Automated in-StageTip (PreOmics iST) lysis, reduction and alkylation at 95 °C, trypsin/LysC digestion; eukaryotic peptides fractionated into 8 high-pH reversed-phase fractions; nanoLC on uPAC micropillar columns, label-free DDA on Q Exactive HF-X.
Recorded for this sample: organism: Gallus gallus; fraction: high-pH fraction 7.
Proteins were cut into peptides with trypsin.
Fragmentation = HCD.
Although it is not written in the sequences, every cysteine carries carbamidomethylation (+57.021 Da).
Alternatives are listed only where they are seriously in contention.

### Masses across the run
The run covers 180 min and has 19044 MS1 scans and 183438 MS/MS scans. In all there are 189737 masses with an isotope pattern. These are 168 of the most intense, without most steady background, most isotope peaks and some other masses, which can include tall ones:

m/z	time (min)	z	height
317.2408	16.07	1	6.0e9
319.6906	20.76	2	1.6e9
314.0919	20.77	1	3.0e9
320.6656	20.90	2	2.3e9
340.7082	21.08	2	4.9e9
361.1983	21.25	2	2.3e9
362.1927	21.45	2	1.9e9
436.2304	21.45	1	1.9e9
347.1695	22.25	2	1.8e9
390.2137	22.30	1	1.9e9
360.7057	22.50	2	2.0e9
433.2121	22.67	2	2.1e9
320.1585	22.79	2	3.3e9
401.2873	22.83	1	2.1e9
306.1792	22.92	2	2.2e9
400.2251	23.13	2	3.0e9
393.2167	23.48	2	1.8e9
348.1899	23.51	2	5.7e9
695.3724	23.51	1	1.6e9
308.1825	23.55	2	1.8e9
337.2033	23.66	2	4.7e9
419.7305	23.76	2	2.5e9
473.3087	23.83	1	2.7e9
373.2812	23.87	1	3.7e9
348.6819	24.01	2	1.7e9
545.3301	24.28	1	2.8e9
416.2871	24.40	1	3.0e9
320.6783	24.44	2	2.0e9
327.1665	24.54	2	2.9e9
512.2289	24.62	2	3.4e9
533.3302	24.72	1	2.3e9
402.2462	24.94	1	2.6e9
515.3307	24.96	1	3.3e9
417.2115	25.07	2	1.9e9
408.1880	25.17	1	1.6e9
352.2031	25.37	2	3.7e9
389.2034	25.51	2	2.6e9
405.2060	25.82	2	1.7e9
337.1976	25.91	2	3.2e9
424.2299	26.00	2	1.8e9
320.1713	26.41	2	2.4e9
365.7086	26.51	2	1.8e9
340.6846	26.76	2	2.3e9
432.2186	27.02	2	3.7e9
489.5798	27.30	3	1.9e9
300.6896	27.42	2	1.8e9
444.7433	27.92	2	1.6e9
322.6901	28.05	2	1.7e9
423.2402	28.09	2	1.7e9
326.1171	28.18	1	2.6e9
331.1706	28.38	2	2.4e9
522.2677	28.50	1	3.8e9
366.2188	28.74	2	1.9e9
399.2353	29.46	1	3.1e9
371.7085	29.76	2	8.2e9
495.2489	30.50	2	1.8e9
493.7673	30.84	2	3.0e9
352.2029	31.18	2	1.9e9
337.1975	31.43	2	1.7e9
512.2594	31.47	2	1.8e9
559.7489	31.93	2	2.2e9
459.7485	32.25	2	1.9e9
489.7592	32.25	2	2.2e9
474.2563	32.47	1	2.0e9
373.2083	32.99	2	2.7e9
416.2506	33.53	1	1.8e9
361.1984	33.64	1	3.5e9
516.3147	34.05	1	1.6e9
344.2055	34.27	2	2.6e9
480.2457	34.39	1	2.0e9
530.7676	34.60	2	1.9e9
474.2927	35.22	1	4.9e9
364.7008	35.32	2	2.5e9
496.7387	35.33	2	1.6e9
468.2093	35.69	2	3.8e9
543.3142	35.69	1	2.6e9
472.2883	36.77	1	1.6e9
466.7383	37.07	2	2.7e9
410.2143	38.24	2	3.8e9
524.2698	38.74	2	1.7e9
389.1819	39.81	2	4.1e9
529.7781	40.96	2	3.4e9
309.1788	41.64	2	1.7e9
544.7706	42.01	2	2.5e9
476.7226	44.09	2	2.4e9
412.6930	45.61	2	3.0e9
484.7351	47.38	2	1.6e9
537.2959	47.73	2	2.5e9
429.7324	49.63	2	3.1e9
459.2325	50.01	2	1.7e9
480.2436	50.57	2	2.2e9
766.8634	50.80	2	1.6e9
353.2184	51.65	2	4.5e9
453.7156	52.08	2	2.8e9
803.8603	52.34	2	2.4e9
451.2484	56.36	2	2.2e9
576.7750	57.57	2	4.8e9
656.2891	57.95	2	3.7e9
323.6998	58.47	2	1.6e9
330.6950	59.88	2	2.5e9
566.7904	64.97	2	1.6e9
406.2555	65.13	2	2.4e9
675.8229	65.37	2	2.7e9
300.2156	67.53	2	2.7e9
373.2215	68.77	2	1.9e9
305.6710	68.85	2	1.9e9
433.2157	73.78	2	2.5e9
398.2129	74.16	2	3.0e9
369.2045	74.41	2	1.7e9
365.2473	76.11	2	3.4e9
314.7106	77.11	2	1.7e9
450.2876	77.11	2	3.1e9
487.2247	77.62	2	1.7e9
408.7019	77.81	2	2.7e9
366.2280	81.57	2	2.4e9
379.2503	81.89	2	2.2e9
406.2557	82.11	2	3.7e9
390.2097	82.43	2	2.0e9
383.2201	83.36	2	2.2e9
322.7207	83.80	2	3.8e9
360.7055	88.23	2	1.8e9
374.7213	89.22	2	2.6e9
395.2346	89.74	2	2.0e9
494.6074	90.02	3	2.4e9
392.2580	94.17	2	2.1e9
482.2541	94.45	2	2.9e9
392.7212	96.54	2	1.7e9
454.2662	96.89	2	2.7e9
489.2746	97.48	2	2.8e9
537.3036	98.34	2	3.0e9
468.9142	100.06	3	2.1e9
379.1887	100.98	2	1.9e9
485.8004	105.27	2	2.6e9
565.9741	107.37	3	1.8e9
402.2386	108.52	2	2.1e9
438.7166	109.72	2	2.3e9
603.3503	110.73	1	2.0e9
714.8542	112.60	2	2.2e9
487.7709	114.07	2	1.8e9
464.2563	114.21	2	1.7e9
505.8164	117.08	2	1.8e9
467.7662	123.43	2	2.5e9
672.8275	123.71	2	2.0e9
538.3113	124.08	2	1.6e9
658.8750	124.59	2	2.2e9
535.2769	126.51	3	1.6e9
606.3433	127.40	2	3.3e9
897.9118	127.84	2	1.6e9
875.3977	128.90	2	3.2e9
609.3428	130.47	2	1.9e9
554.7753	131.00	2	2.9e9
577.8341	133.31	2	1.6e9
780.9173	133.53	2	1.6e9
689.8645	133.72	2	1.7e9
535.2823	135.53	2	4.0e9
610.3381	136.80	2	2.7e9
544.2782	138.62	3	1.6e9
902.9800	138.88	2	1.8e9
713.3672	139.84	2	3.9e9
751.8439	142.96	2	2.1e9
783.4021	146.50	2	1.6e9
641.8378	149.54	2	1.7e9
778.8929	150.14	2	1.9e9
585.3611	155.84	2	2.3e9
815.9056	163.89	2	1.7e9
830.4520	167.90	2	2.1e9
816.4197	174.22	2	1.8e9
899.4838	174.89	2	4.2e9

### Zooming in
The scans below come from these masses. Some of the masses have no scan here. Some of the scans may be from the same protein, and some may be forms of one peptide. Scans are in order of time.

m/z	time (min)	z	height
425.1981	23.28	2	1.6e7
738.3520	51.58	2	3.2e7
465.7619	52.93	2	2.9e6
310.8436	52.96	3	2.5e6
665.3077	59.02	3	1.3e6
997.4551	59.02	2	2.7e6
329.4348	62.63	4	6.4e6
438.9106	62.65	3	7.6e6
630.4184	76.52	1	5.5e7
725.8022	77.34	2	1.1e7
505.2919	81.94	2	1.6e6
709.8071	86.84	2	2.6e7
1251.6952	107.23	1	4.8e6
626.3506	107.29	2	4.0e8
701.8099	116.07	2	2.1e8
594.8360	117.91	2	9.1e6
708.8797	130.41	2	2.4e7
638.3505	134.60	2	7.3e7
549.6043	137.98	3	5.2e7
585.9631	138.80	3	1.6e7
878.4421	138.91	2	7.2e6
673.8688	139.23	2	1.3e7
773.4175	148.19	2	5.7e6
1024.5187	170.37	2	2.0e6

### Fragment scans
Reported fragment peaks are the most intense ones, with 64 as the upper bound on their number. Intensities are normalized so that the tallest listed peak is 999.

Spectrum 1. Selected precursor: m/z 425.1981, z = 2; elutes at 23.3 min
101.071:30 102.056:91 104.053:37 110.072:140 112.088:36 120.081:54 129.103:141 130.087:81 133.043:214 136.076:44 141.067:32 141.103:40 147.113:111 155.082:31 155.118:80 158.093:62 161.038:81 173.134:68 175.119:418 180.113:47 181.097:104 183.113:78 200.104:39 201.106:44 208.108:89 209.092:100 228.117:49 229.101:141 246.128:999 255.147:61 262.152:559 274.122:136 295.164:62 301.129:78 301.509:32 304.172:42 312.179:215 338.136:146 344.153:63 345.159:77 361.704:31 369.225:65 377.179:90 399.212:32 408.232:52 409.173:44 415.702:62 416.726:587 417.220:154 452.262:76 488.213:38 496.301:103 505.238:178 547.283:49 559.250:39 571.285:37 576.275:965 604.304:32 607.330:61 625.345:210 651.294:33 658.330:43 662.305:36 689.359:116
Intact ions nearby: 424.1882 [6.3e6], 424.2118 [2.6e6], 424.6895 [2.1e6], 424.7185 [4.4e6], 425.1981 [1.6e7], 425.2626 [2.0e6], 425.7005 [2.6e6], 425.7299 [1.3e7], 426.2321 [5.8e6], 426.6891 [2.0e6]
Leading candidate: CLAQDSR [99%]
Peak identities:
175.119,y1
262.152,y2
377.179,y3
505.238,y4
576.275,y5
689.359,y6
274.122,b2
345.159,b3
158.093,y1-NH3
488.213,y4-NH3
559.250,y5-NH3
133.043,a1
246.128,a2
200.104,int. AQ
101.071,Q immonium
112.088,R-NH3 immonium

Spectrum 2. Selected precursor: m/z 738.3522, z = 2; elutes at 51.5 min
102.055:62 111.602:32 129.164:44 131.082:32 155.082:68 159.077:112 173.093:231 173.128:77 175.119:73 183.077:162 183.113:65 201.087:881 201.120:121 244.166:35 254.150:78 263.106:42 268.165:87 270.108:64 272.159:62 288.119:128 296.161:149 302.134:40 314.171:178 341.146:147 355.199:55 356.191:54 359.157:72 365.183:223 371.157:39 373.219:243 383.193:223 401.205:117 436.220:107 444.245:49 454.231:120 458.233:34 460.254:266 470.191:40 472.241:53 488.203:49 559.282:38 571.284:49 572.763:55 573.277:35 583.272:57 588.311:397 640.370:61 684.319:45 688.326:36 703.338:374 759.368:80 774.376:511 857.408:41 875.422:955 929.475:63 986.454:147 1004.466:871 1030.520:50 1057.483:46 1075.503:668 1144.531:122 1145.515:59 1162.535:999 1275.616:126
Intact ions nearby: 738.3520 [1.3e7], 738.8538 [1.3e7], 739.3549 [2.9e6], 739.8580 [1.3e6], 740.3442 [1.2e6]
Leading candidate: EALSAETADQSPTR [99%]
Peak identities:
175.119,y1
373.219,y3
460.254,y4
588.311,y5
703.338,y6
774.376,y7
875.422,y8
1004.466,y9
1075.503,y10
1162.535,y11
1275.616,y12
201.087,b2
314.171,b3
401.205,b4
472.241,b5
356.191,y3-NH3
571.284,y5-NH3
857.408,y8-H2O
986.454,y9-H2O
1057.483,y10-H2O
1144.531,y11-H2O
1145.515,y11-NH3
572.763,y11-H2O^2+
183.077,b2-H2O
296.161,b3-H2O
383.193,b4-H2O
454.231,b5-H2O
583.272,b6-H2O
684.319,b7-H2O
102.055,a1
173.093,a2
444.245,a5
131.082,int. SA-CO
159.077,int. SA
254.150,int. ALS-H2O
270.108,int. SAE-H2O
272.159,int. ALS
288.119,int. SAE
302.134,int. AET

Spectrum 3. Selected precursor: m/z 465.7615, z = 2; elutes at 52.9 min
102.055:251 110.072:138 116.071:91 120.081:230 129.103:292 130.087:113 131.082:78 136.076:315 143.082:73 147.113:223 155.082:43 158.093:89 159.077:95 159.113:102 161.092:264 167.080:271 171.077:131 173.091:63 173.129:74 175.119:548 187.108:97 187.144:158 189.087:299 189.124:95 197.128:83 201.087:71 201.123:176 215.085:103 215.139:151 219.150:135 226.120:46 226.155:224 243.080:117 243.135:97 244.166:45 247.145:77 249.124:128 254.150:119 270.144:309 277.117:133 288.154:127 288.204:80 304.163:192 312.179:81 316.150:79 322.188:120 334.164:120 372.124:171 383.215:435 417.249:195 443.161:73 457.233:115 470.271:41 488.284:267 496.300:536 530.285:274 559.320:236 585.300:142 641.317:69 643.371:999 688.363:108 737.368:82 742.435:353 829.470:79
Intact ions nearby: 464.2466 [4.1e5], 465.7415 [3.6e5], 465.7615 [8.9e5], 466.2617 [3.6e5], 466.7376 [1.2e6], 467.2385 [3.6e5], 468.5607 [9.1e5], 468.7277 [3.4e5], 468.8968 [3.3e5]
Leading candidate: TSVFIAHR [99%]
Peak identities:
175.119,y1
312.179,y2
383.215,y3
496.300,y4
643.371,y5
322.188,y5^2+
742.435,y6
829.470,y7
189.087,b2
288.154,b3
158.093,y1-NH3
171.077,b2-H2O
270.144,b3-H2O
161.092,a2
159.113,int. SV-CO
187.108,int. SV
219.150,int. VF-CO
247.145,int. VF
110.072,H immonium
120.081,F immonium

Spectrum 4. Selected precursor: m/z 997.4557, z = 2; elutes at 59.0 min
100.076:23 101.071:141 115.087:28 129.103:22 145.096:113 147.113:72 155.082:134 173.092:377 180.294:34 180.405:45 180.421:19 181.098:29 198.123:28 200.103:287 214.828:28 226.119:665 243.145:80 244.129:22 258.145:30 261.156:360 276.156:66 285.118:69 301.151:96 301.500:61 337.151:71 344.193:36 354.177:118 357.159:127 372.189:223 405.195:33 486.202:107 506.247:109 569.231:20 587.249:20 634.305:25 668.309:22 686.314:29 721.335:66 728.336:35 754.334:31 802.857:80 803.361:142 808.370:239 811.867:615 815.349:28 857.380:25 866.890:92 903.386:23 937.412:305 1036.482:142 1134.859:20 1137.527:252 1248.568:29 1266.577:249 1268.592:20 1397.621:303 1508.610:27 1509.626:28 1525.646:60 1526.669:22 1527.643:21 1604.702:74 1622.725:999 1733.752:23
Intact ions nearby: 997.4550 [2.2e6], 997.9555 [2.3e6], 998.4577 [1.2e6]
Leading candidate: ATAQPQMETVESSQTEEK [99%]
Peak identities:
147.113,y1
276.156,y2
405.195,y3
506.247,y4
634.305,y5
721.335,y6
808.370,y7
937.412,y8
1036.482,y9
1137.527,y10
1266.577,y11
1397.621,y12
1622.725,y14
811.867,y14^2+
173.092,b2
244.129,b3
372.189,b4
728.336,b7
857.380,b8
129.103,y1-H2O
258.145,y2-H2O
1248.568,y11-H2O
754.334,y13-H2O^2+
1604.702,y14-H2O
802.857,y14-H2O^2+
803.361,y14-NH3^2+
1733.752,y15-NH3
866.890,y15-H2O^2+
155.082,b2-H2O
226.119,b3-H2O
354.177,b4-H2O
145.096,a2
344.193,a4
200.103,int. AQ
301.151,int. TAQ
357.159,int. PQM
486.202,int. PQME
587.249,int. PQMET
686.314,int. PQMETV
101.071,Q immonium

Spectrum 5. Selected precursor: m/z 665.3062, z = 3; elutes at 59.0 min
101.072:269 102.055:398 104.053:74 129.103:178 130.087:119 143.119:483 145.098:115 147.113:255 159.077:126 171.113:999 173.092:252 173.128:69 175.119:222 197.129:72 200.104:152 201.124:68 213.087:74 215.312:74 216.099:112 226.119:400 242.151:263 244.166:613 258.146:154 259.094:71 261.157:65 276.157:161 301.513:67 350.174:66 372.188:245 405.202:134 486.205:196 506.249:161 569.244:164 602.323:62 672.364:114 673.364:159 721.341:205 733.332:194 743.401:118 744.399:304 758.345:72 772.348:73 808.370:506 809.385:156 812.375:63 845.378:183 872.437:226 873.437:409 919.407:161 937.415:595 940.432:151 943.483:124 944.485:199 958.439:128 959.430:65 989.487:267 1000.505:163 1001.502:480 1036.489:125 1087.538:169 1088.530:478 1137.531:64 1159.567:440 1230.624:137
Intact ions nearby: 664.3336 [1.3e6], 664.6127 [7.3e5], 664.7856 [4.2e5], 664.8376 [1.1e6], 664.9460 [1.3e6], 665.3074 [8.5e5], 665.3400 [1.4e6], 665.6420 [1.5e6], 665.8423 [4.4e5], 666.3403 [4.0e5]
The same neutral mass as scan 4, at another charge and at about the same time. The peaks in common include that scan's y2, y3, y4, y6, y7, y8, y9 and y10.
Leading candidate: ATAQPQMETVESSQTEEK [99%]
Peak identities:
147.113,y1
276.157,y2
405.202,y3
506.249,y4
721.341,y6
808.370,y7
937.415,y8
1036.489,y9
1137.531,y10
173.092,b2
372.188,b4
958.439,b9
129.103,y1-H2O
130.087,y1-NH3
258.146,y2-H2O
919.407,y8-H2O
226.119,b3-H2O
940.432,b9-H2O
145.098,a2
486.205,int. PQME
101.072,Q immonium
102.055,E immonium
104.053,M immonium
Apparently also in the isolation window: VAASGAEAAEEVPK, charge 2, m/z 664.84; its peaks: b2 171.113, b3 242.151, y2 244.166, y6 672.364, y7 743.401, y8 872.437, y9 943.483, y10 1000.505, y11 1087.538

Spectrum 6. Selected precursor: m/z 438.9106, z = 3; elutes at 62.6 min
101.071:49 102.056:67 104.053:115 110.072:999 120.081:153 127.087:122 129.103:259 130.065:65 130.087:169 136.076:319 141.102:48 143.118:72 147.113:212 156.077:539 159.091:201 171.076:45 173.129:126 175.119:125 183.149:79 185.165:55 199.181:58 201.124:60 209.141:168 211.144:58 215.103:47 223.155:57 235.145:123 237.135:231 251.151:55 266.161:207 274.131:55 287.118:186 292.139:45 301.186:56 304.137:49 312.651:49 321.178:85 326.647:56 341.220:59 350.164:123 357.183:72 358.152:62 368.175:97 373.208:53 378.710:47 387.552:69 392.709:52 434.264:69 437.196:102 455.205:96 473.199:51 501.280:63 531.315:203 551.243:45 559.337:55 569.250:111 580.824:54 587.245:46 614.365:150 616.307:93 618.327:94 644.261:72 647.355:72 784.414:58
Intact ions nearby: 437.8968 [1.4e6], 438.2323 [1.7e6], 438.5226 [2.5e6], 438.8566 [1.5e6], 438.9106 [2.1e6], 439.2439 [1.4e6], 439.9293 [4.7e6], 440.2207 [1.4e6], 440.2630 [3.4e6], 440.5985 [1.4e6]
Leading candidate: GPHLLEHPLSSK [99%]
Peak identities:
147.113,y1
321.178,y3
434.264,y4
531.315,y5
266.161,y5^2+
580.824,y10^2+
387.552,y10^3+
292.139,b3
647.355,b6
784.414,b7
392.709,b7^2+
129.103,y1-H2O
130.087,y1-NH3
274.131,b3-H2O
127.087,a2
102.056,E immonium
110.072,H immonium

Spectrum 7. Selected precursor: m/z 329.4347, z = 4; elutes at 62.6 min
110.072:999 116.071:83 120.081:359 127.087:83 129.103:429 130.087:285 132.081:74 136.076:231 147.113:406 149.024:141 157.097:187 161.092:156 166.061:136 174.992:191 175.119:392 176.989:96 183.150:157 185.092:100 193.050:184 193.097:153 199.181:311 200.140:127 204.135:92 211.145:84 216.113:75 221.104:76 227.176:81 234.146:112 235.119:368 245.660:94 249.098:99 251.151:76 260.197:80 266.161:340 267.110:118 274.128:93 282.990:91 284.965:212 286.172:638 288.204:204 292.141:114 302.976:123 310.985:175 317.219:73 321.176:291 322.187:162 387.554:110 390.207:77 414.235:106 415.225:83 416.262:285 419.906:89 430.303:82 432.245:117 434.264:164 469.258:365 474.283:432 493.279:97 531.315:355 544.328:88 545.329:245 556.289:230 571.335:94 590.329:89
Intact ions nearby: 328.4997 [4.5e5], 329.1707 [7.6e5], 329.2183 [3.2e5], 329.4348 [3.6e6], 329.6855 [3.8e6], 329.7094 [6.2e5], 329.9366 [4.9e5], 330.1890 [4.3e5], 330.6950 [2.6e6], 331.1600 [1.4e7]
Same neutral mass as scan 6, in a different charge state and at about the same time. The peaks in common include that scan's b3, y1, y3, y4, y5, y5^2+ and y10^3+.
Leading candidate: GPHLLEHPLSSK [99%]
Peak identities:
147.113,y1
234.146,y2
321.176,y3
161.092,y3^2+
434.264,y4
531.315,y5
266.161,y5^2+
387.554,y10^3+
419.906,y11^3+
292.141,b3
390.207,b11^3+
129.103,y1-H2O
130.087,y1-NH3
274.128,b3-H2O
127.087,a2
493.279,int. HLLE
590.329,int. PHLLE
110.072,H immonium

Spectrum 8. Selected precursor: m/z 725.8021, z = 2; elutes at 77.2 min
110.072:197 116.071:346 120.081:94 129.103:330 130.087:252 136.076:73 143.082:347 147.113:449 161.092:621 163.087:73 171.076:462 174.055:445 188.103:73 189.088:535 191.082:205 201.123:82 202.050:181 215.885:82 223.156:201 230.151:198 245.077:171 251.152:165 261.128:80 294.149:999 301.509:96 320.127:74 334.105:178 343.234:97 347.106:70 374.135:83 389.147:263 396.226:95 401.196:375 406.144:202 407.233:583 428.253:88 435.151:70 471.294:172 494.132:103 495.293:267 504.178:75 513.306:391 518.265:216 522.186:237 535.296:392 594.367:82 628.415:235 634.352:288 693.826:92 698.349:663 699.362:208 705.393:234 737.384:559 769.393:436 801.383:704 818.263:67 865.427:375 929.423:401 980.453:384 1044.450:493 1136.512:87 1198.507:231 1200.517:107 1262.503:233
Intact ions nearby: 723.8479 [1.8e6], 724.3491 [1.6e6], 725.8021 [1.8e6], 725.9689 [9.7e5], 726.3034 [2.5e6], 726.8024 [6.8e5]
Leading candidate: STW[Dioxidation]DCAYQIM[Oxidation]K [90%]
Peak identities:
147.113,y1
294.149,y2
407.233,y3
535.296,y4
698.349,y5
769.393,y6
929.423,y7
1044.450,y8
189.088,b2
522.186,b4
129.103,y1-H2O
130.087,y1-NH3
230.151,y2-CH4SO
343.234,y3-CH4SO
471.294,y4-CH4SO
518.265,y4-NH3
634.352,y5-CH4SO
705.393,y6-CH4SO
865.427,y7-CH4SO
980.453,y8-CH4SO
171.076,b2-H2O
389.147,b3-H2O
504.178,b4-H2O
161.092,a2
261.128,int. IM[Oxidation]
320.127,int. TW[Dioxidation]
334.105,int. W[Dioxidation]D
347.106,int. DCA
435.151,int. TW[Dioxidation]D
494.132,int. W[Dioxidation]DC
136.076,Y immonium

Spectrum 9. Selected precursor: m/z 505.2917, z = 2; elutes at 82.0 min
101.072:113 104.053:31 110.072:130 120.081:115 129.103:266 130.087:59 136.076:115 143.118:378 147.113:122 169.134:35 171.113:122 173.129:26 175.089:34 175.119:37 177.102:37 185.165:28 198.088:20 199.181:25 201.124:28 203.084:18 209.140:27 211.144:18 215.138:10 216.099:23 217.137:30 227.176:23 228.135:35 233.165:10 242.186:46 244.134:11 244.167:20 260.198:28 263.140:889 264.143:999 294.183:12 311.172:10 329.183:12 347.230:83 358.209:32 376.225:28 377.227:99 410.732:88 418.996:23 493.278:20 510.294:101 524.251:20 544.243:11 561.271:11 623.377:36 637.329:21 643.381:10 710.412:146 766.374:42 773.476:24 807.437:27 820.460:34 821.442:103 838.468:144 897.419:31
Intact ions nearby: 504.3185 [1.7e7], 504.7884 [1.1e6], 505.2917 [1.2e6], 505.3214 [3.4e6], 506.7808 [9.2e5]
Leading candidate: AVQSIYSLK selected as M+1 [99%]
Peak identities:
147.113,y1
260.198,y2
347.230,y3
510.294,y4
623.377,y5
710.412,y6
838.468,y7
171.113,b2
129.103,y1-H2O
130.087,y1-NH3
242.186,y2-H2O
820.460,y7-H2O
821.442,y7-NH3
410.732,y7-H2O^2+
143.118,a2
311.172,int. QSI-H2O
329.183,int. QSI
101.072,Q immonium
136.076,Y immonium

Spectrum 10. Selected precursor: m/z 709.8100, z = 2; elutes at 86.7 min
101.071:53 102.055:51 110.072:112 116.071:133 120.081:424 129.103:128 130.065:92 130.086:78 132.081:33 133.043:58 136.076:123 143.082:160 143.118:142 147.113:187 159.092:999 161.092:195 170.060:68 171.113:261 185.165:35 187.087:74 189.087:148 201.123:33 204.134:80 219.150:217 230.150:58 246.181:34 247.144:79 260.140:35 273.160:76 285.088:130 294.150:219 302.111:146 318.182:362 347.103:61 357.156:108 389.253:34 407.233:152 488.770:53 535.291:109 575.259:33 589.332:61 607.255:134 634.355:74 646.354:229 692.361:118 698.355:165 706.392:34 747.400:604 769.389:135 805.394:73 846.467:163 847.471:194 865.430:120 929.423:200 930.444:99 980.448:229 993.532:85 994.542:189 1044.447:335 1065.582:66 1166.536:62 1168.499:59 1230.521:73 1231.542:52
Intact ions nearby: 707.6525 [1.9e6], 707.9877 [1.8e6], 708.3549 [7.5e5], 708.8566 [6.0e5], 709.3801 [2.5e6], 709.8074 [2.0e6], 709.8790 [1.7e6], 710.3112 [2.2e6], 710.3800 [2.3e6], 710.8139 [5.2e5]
Relative to scan 8, this peptide measures about 31.98 Da lighter. Shared peaks include that scan's y1, y2, y3, y4, y5, y6, y7 and y8.
Leading candidate: STWDCAYQIM[Oxidation]K [99%]
Peak identities:
147.113,y1
294.150,y2
407.233,y3
535.291,y4
698.355,y5
769.389,y6
929.423,y7
1044.447,y8
1230.521,y9
189.087,b2
129.103,y1-H2O
130.086,y1-NH3
230.150,y2-CH4SO
634.355,y5-CH4SO
865.430,y7-CH4SO
980.448,y8-CH4SO
1166.536,y9-CH4SO
607.255,y9-NH3^2+
357.156,b3-H2O
161.092,a2
347.103,int. DCA
101.071,Q immonium
133.043,C(cam) immonium
136.076,Y immonium
159.092,W immonium

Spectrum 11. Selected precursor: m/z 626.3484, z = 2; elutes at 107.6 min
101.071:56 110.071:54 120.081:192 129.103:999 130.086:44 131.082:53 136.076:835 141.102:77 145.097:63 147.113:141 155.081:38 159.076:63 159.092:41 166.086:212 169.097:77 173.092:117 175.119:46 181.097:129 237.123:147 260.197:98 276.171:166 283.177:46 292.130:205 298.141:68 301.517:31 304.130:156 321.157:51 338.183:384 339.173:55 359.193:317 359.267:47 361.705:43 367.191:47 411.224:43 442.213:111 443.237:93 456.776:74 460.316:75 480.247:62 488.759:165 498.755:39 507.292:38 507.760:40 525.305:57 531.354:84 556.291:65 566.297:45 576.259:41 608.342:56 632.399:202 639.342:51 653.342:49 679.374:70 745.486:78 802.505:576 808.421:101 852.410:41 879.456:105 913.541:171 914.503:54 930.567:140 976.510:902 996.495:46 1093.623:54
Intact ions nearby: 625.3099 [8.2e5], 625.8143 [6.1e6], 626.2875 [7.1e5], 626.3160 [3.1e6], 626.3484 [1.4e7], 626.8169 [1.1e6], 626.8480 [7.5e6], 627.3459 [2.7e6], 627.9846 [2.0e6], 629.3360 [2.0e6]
Leading candidate: GTYQGLTATVLK [99%]
Peak identities:
147.113,y1
260.197,y2
359.267,y3
460.316,y4
531.354,y5
632.399,y6
745.486,y7
802.505,y8
930.567,y9
1093.623,y10
159.076,b2
129.103,y1-H2O
130.086,y1-NH3
913.541,y9-NH3
456.776,y9-H2O^2+
304.130,b3-H2O
131.082,a2
101.071,Q immonium
136.076,Y immonium

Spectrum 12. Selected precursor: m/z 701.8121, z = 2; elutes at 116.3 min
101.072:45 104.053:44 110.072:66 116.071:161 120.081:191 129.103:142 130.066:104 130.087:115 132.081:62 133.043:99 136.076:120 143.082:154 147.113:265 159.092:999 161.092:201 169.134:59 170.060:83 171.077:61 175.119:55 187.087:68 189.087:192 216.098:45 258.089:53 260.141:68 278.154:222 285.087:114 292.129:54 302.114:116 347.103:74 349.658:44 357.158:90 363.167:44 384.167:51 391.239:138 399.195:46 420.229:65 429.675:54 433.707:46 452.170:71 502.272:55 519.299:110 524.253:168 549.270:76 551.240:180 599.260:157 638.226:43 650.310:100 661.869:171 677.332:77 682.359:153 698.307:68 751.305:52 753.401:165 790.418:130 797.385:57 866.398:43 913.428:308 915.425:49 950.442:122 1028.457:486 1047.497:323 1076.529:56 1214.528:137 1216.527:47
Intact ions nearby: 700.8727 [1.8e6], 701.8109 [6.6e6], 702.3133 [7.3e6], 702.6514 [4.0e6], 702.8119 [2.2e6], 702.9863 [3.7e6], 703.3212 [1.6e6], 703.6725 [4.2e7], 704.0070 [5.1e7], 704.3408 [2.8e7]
Against scan 10, this peptide measures about 16.00 Da lighter. Shared peaks include scan 10's b2 and y1. Moved by the same mass: that scan's y2 to 278.154, y3 to 391.239, y4 to 519.299, y5 to 682.359, y6 to 753.401.
Leading candidate: STWDCAYQIMK [99%]
Peak identities:
147.113,y1
278.154,y2
391.239,y3
519.299,y4
682.359,y5
753.401,y6
913.428,y7
1028.457,y8
1214.528,y9
189.087,b2
129.103,y1-H2O
130.087,y1-NH3
260.141,y2-H2O
502.272,y4-NH3
599.260,y9-NH3^2+
171.077,b2-H2O
357.158,b3-H2O
161.092,a2
292.129,int. YQ
302.114,int. WD
347.103,int. DCA
363.167,int. AYQ
101.072,Q immonium
104.053,M immonium
133.043,C(cam) immonium
136.076,Y immonium
159.092,W immonium

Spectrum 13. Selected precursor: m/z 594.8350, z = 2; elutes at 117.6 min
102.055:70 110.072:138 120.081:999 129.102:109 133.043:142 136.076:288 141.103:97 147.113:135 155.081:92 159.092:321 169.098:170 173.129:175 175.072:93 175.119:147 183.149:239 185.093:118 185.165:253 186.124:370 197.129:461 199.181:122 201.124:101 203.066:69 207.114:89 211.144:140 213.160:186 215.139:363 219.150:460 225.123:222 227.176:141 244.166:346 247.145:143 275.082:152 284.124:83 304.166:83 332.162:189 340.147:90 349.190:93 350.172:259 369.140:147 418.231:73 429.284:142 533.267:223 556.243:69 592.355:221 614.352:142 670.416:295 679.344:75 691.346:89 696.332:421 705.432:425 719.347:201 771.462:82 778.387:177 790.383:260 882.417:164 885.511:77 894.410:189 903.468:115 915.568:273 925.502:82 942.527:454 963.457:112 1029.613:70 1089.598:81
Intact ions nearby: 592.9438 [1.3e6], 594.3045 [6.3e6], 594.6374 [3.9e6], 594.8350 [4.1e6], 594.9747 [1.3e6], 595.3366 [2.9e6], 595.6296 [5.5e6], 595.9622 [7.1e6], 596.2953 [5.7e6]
Leading candidate: VFGNTPLDVVK [95%]
Peak identities:
147.113,y1
670.416,y6
771.462,y7
885.511,y8
942.527,y9
1089.598,y10
247.145,b2
304.166,b3
129.102,y1-H2O
925.502,y9-NH3
219.150,a2
120.081,F immonium

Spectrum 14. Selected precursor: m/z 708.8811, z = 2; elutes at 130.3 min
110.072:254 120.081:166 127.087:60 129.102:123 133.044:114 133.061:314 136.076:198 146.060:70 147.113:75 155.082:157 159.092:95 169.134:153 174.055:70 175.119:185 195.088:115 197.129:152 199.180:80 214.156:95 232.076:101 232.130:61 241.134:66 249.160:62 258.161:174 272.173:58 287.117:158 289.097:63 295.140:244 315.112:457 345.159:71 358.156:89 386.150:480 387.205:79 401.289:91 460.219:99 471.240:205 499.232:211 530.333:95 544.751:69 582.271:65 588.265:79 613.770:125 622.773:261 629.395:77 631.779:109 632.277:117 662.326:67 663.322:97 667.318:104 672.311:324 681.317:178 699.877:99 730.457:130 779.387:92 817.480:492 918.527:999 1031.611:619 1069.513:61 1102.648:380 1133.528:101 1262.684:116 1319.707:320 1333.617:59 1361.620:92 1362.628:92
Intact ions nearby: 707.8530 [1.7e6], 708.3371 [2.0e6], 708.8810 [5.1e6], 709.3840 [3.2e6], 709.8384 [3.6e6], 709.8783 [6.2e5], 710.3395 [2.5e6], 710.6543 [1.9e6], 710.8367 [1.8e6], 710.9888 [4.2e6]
Leading candidate: PGCALTSTVEILR [99%]
Peak identities:
175.119,y1
401.289,y3
530.333,y4
629.395,y5
817.480,y7
918.527,y8
1031.611,y9
1102.648,y10
1262.684,y11
1319.707,y12
155.082,b2
315.112,b3
386.150,b4
499.232,b5
582.271,b6-H2O
127.087,a2
287.117,a3
358.156,a4
471.240,a5
699.877,precursor-H2O^2+
232.076,int. CA
289.097,int. GCA
345.159,int. CAL
133.044,C(cam) immonium

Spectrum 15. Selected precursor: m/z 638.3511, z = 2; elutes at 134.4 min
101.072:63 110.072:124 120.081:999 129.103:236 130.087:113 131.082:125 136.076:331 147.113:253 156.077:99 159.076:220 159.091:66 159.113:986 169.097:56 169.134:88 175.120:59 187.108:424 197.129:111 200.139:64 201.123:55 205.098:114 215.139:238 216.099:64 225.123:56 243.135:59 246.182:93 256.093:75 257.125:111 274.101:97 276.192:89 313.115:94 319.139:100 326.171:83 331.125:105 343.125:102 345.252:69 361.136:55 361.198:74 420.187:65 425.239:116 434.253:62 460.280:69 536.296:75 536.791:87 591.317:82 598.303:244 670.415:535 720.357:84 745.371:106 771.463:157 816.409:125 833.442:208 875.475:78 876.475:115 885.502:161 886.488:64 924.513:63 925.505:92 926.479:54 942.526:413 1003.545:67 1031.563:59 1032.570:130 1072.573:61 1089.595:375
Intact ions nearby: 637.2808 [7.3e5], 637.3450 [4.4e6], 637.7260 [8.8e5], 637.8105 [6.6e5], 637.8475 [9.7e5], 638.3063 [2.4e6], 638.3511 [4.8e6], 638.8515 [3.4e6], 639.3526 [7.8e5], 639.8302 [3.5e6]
Relative to scan 13, the neutral mass is about 87.03 Da heavier. Recurring here: that scan's y1, y6, y7, y8, y9 and y10.
Leading candidate: SVFGNTPLDVVK [99%]
Peak identities:
147.113,y1
246.182,y2
345.252,y3
460.280,y4
670.415,y6
771.463,y7
885.502,y8
942.526,y9
1089.595,y10
187.108,b2
129.103,y1-H2O
130.087,y1-NH3
434.253,y8-H2O^2+
924.513,y9-H2O
925.505,y9-NH3
1072.573,y10-NH3
536.296,y10-H2O^2+
536.791,y10-NH3^2+
169.097,b2-H2O
159.113,a2
205.098,int. FG
216.099,int. NT
319.139,int. FGN
326.171,int. PLD
420.187,int. FGNT
425.239,int. PLDV
120.081,F immonium

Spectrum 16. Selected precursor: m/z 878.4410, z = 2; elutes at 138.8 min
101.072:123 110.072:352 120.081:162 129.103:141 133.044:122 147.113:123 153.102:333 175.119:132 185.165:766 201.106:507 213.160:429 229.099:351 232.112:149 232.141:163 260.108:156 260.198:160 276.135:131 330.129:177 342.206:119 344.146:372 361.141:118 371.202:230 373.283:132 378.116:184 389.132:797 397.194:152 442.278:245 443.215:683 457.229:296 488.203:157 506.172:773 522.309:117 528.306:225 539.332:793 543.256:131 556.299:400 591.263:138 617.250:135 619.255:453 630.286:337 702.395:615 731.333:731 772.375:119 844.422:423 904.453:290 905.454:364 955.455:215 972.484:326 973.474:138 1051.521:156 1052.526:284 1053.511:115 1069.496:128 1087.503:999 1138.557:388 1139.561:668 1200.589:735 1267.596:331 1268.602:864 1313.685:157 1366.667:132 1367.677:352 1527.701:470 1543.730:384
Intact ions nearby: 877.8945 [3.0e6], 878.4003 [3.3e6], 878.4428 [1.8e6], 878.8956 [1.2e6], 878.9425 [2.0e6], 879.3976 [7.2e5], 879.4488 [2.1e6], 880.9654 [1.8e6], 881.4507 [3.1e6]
Leading candidate: IVDDLLDQITSGDHSK [99%]
Peak identities:
147.113,y1
371.202,y3
543.256,y5
630.286,y6
731.333,y7
844.422,y8
972.484,y9
1087.503,y10
1200.589,y11
1313.685,y12
1543.730,y14
772.375,y14^2+
213.160,b2
443.215,b4
556.299,b5
129.103,y1-H2O
955.455,y9-NH3
1069.496,y10-H2O
1367.677,b13-H2O
185.165,a2
528.306,a5
330.129,int. VDD
342.206,int. DLL
344.146,int. DDL
457.229,int. DDLL
101.072,Q immonium
110.072,H immonium

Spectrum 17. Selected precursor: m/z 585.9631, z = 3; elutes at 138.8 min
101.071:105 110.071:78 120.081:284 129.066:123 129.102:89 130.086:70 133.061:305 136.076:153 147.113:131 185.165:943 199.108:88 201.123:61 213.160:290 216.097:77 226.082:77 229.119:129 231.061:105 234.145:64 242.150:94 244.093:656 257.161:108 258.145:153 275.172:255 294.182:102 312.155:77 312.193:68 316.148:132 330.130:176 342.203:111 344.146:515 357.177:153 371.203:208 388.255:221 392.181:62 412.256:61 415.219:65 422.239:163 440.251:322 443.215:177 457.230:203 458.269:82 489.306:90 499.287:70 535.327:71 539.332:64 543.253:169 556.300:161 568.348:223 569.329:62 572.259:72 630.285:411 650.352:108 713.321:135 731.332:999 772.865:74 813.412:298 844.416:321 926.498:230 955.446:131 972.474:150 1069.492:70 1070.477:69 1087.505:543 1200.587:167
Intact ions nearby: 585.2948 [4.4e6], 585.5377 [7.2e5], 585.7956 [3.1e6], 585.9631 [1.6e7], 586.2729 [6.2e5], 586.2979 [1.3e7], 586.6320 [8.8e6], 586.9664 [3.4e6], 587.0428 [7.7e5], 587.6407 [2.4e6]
The same neutral mass as scan 16, at another charge and at about the same time. Recurring here: scan 16's y3, y5, y6, y7, y8, y9, y10 and y11.
Leading candidate: IVDDLLDQITSGDHSK [99%]
Peak identities:
147.113,y1
234.145,y2
371.203,y3
543.253,y5
630.285,y6
731.332,y7
844.416,y8
972.474,y9
1087.505,y10
1200.587,y11
213.160,b2
443.215,b4
556.300,b5
129.102,y1-H2O
130.086,y1-NH3
713.321,y7-H2O
955.446,y9-NH3
1069.492,y10-H2O
1070.477,y10-NH3
185.165,a2
415.219,a4
201.123,int. DL-CO
216.097,int. DQ-CO
229.119,int. DL
231.061,int. DD
242.150,int. QI
244.093,int. DQ
330.130,int. VDD
342.203,int. DLL
344.146,int. DDL
357.177,int. LDQ
457.230,int. DDLL
101.071,Q immonium
110.071,H immonium

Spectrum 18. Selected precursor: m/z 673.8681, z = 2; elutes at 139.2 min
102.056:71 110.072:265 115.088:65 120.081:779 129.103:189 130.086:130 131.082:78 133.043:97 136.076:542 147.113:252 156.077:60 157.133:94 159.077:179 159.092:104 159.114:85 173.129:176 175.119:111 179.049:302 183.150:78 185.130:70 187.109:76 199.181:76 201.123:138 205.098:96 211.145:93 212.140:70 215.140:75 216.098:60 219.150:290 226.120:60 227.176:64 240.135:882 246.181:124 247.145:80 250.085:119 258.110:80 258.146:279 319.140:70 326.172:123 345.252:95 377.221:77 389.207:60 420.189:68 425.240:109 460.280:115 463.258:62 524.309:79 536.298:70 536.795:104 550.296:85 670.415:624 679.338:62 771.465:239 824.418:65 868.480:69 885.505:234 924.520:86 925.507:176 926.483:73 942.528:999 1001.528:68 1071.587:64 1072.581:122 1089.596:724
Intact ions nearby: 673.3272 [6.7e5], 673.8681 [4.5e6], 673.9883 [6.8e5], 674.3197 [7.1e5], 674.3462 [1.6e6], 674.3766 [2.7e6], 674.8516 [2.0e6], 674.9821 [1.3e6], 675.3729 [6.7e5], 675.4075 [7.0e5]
Against scan 15, this peptide measures about 71.03 Da heavier. The peaks in common include scan 15's y2, y3, y4, y6, y7, y8, y9 and y10. Moved by the same mass: scan 15's b2 to 258.146 (b3 here).
Leading candidate: ASVFGNTPLDVVK [99%]
Peak identities:
147.113,y1
246.181,y2
345.252,y3
460.280,y4
670.415,y6
771.465,y7
885.505,y8
942.528,y9
1089.596,y10
159.077,b2
258.146,b3
129.103,y1-H2O
130.086,y1-NH3
868.480,y8-NH3
924.520,y9-H2O
925.507,y9-NH3
463.258,y9-NH3^2+
1071.587,y10-H2O
536.298,y10-H2O^2+
240.135,b3-H2O
131.082,a2
159.114,int. SV-CO
183.150,int. PL-CO
187.109,int. SV
205.098,int. FG
211.145,int. PL
216.098,int. NT
219.150,int. VF-CO
247.145,int. VF
319.140,int. FGN
326.172,int. PLD
420.189,int. FGNT
425.240,int. PLDV
524.309,int. PLDVV
120.081,F immonium

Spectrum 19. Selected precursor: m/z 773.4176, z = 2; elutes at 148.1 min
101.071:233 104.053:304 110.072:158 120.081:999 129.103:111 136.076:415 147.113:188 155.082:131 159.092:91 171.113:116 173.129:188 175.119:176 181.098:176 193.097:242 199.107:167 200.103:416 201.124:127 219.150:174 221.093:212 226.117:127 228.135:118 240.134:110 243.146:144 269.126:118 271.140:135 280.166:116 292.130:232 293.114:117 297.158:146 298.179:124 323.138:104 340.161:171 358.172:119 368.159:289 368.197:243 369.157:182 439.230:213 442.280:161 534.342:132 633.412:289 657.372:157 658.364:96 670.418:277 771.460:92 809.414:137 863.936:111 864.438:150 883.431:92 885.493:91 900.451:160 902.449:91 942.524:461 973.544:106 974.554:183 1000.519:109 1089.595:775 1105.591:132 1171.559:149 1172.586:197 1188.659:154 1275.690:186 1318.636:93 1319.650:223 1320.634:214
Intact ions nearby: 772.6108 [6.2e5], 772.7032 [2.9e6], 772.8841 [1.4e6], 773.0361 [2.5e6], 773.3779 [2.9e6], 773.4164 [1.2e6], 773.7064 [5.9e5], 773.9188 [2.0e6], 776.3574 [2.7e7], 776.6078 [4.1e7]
Relative to scan 18, the neutral mass is about 199.10 Da heavier. Recurring here: scan 18's y1, y6, y7, y8, y9 and y10. Shifted by that mass: that scan's b2 to 358.172 (b5 here).
Leading candidate: AGAASVFGNTPLDVVK [99%]
Peak identities:
147.113,y1
670.418,y6
771.460,y7
885.493,y8
942.524,y9
1089.595,y10
1188.659,y11
1275.690,y12
200.103,b3
271.140,b4
358.172,b5
129.103,y1-H2O
340.161,b5-H2O
439.230,b6-H2O
101.071,a2
243.146,a4
120.081,F immonium

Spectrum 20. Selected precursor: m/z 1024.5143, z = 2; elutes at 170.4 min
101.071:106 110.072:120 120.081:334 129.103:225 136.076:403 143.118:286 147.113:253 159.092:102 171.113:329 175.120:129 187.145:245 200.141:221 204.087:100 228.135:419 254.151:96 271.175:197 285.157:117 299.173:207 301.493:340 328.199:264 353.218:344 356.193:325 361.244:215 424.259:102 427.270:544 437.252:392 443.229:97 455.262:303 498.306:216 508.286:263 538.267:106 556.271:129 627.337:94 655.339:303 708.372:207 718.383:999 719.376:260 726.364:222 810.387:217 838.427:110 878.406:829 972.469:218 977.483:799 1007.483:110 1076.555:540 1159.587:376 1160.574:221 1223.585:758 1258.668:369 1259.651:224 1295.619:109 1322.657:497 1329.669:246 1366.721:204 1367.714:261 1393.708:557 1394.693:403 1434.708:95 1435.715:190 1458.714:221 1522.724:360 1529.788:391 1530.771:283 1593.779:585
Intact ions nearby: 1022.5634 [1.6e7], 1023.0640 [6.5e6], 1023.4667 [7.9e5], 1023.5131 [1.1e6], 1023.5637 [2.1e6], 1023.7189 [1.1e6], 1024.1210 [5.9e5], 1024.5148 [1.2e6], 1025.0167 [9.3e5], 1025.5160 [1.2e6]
Leading candidate: GLGAGVAEAVM[Oxidation]VVCPMETIK [99%]
Peak identities:
147.113,y1
361.244,y3
718.383,y6
878.406,y7
977.483,y8
1076.555,y9
1223.585,y10
1322.657,y11
1393.708,y12
1522.724,y13
1593.779,y14
171.113,b2
228.135,b3
299.173,b4
356.193,b5
455.262,b6
655.339,b8
129.103,y1-H2O
1159.587,y10-CH4SO
437.252,b6-H2O
508.286,b7-H2O
708.372,b9-H2O
143.118,a2
200.141,a3
271.175,a4
328.199,a5
427.270,a6
285.157,int. GAGV

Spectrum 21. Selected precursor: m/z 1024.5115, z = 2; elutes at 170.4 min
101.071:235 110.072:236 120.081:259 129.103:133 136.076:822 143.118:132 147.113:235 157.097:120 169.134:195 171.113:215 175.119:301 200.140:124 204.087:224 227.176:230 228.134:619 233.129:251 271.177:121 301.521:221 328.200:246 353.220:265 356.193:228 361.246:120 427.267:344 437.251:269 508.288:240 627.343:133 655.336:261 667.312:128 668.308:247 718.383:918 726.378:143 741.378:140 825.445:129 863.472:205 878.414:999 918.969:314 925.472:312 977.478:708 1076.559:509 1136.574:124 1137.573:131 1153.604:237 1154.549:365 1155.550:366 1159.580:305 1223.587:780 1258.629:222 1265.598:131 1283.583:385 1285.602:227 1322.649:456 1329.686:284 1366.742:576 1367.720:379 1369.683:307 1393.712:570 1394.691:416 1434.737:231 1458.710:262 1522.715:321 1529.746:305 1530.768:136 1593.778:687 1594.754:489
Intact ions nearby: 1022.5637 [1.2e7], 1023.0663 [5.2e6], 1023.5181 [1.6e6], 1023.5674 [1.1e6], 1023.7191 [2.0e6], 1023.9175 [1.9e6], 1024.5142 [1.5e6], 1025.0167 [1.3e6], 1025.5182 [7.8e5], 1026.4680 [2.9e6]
The same precursor as scan 20 and at about the same time. Shared peaks include that scan's y6, y7, y8, y9, y10, y11, y13 and y14.
Leading candidate: GLGAGVAEAVM[Oxidation]VVCPMETIK [99%]
Peak identities:
147.113,y1
361.246,y3
718.383,y6
878.414,y7
977.478,y8
1076.559,y9
1223.587,y10
1322.649,y11
1522.715,y13
1593.778,y14
171.113,b2
228.134,b3
356.193,b5
655.336,b8
726.378,b9
825.445,b10
129.103,y1-H2O
1159.580,y10-CH4SO
1329.686,y12-CH4SO
437.251,b6-H2O
508.288,b7-H2O
143.118,a2
200.140,a3
328.200,a5
627.343,a8
157.097,int. GV

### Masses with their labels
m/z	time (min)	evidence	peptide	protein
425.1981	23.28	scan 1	CLAQDSR	YRDC
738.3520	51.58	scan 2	EALSAETADQSPTR	YRDC
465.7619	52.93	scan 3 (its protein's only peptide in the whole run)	TSVFIAHR	abcb7 (rests on one peptide)
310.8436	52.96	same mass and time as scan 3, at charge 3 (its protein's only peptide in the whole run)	TSVFIAHR	abcb7 (rests on one peptide)
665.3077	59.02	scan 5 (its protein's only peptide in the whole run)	ATAQPQMETVESSQTEEK	GAP43 (rests on one peptide)
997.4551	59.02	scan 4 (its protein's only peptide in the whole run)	ATAQPQMETVESSQTEEK	GAP43 (rests on one peptide)
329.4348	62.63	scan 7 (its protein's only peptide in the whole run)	GPHLLEHPLSSK	FIGNL1 (rests on one peptide)
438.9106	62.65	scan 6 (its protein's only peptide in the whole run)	GPHLLEHPLSSK	FIGNL1 (rests on one peptide)
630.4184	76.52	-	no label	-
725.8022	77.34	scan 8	STW[Dioxidation]DCAYQIM[Oxidation]K	SLC25A1
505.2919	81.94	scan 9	AVQSIYSLK selected as M+1	YRDC
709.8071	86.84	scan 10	STWDCAYQIM[Oxidation]K	SLC25A1
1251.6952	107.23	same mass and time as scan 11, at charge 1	GTYQGLTATVLK	SLC25A1 (or a close relative)
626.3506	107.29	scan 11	GTYQGLTATVLK	SLC25A1 (or a close relative)
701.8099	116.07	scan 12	STWDCAYQIMK	SLC25A1
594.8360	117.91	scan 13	VFGNTPLDVVK	SLC25A1
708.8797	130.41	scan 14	PGCALTSTVEILR	YRDC
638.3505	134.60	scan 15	SVFGNTPLDVVK	SLC25A1
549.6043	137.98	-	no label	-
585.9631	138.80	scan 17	IVDDLLDQITSGDHSK	BRD9
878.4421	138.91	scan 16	IVDDLLDQITSGDHSK	BRD9
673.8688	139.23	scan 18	ASVFGNTPLDVVK	SLC25A1
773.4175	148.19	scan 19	AGAASVFGNTPLDVVK	SLC25A1
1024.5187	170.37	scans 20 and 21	GLGAGVAEAVM[Oxidation]VVCPMETIK	SLC25A1

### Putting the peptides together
- Scans 1, 2, 9 and 14: 4 peptides of Threonylcarbamoyl-AMP synthase (YRDC, A0A8V0YIR7). These scans cover residues 20-33, 77-92 and 236-248 of its 258 residues.
- Scans 8, 10, 11, 12, 13, 15, 18, 19, 20 and 21: 7 peptides of Citrate transport protein (SLC25A1, A0A8V0ZCP8). These scans cover residues 127-146, 178-189, 229-244 and 257-267 of its 351 residues. 1 of the peptides could also come from a close relative.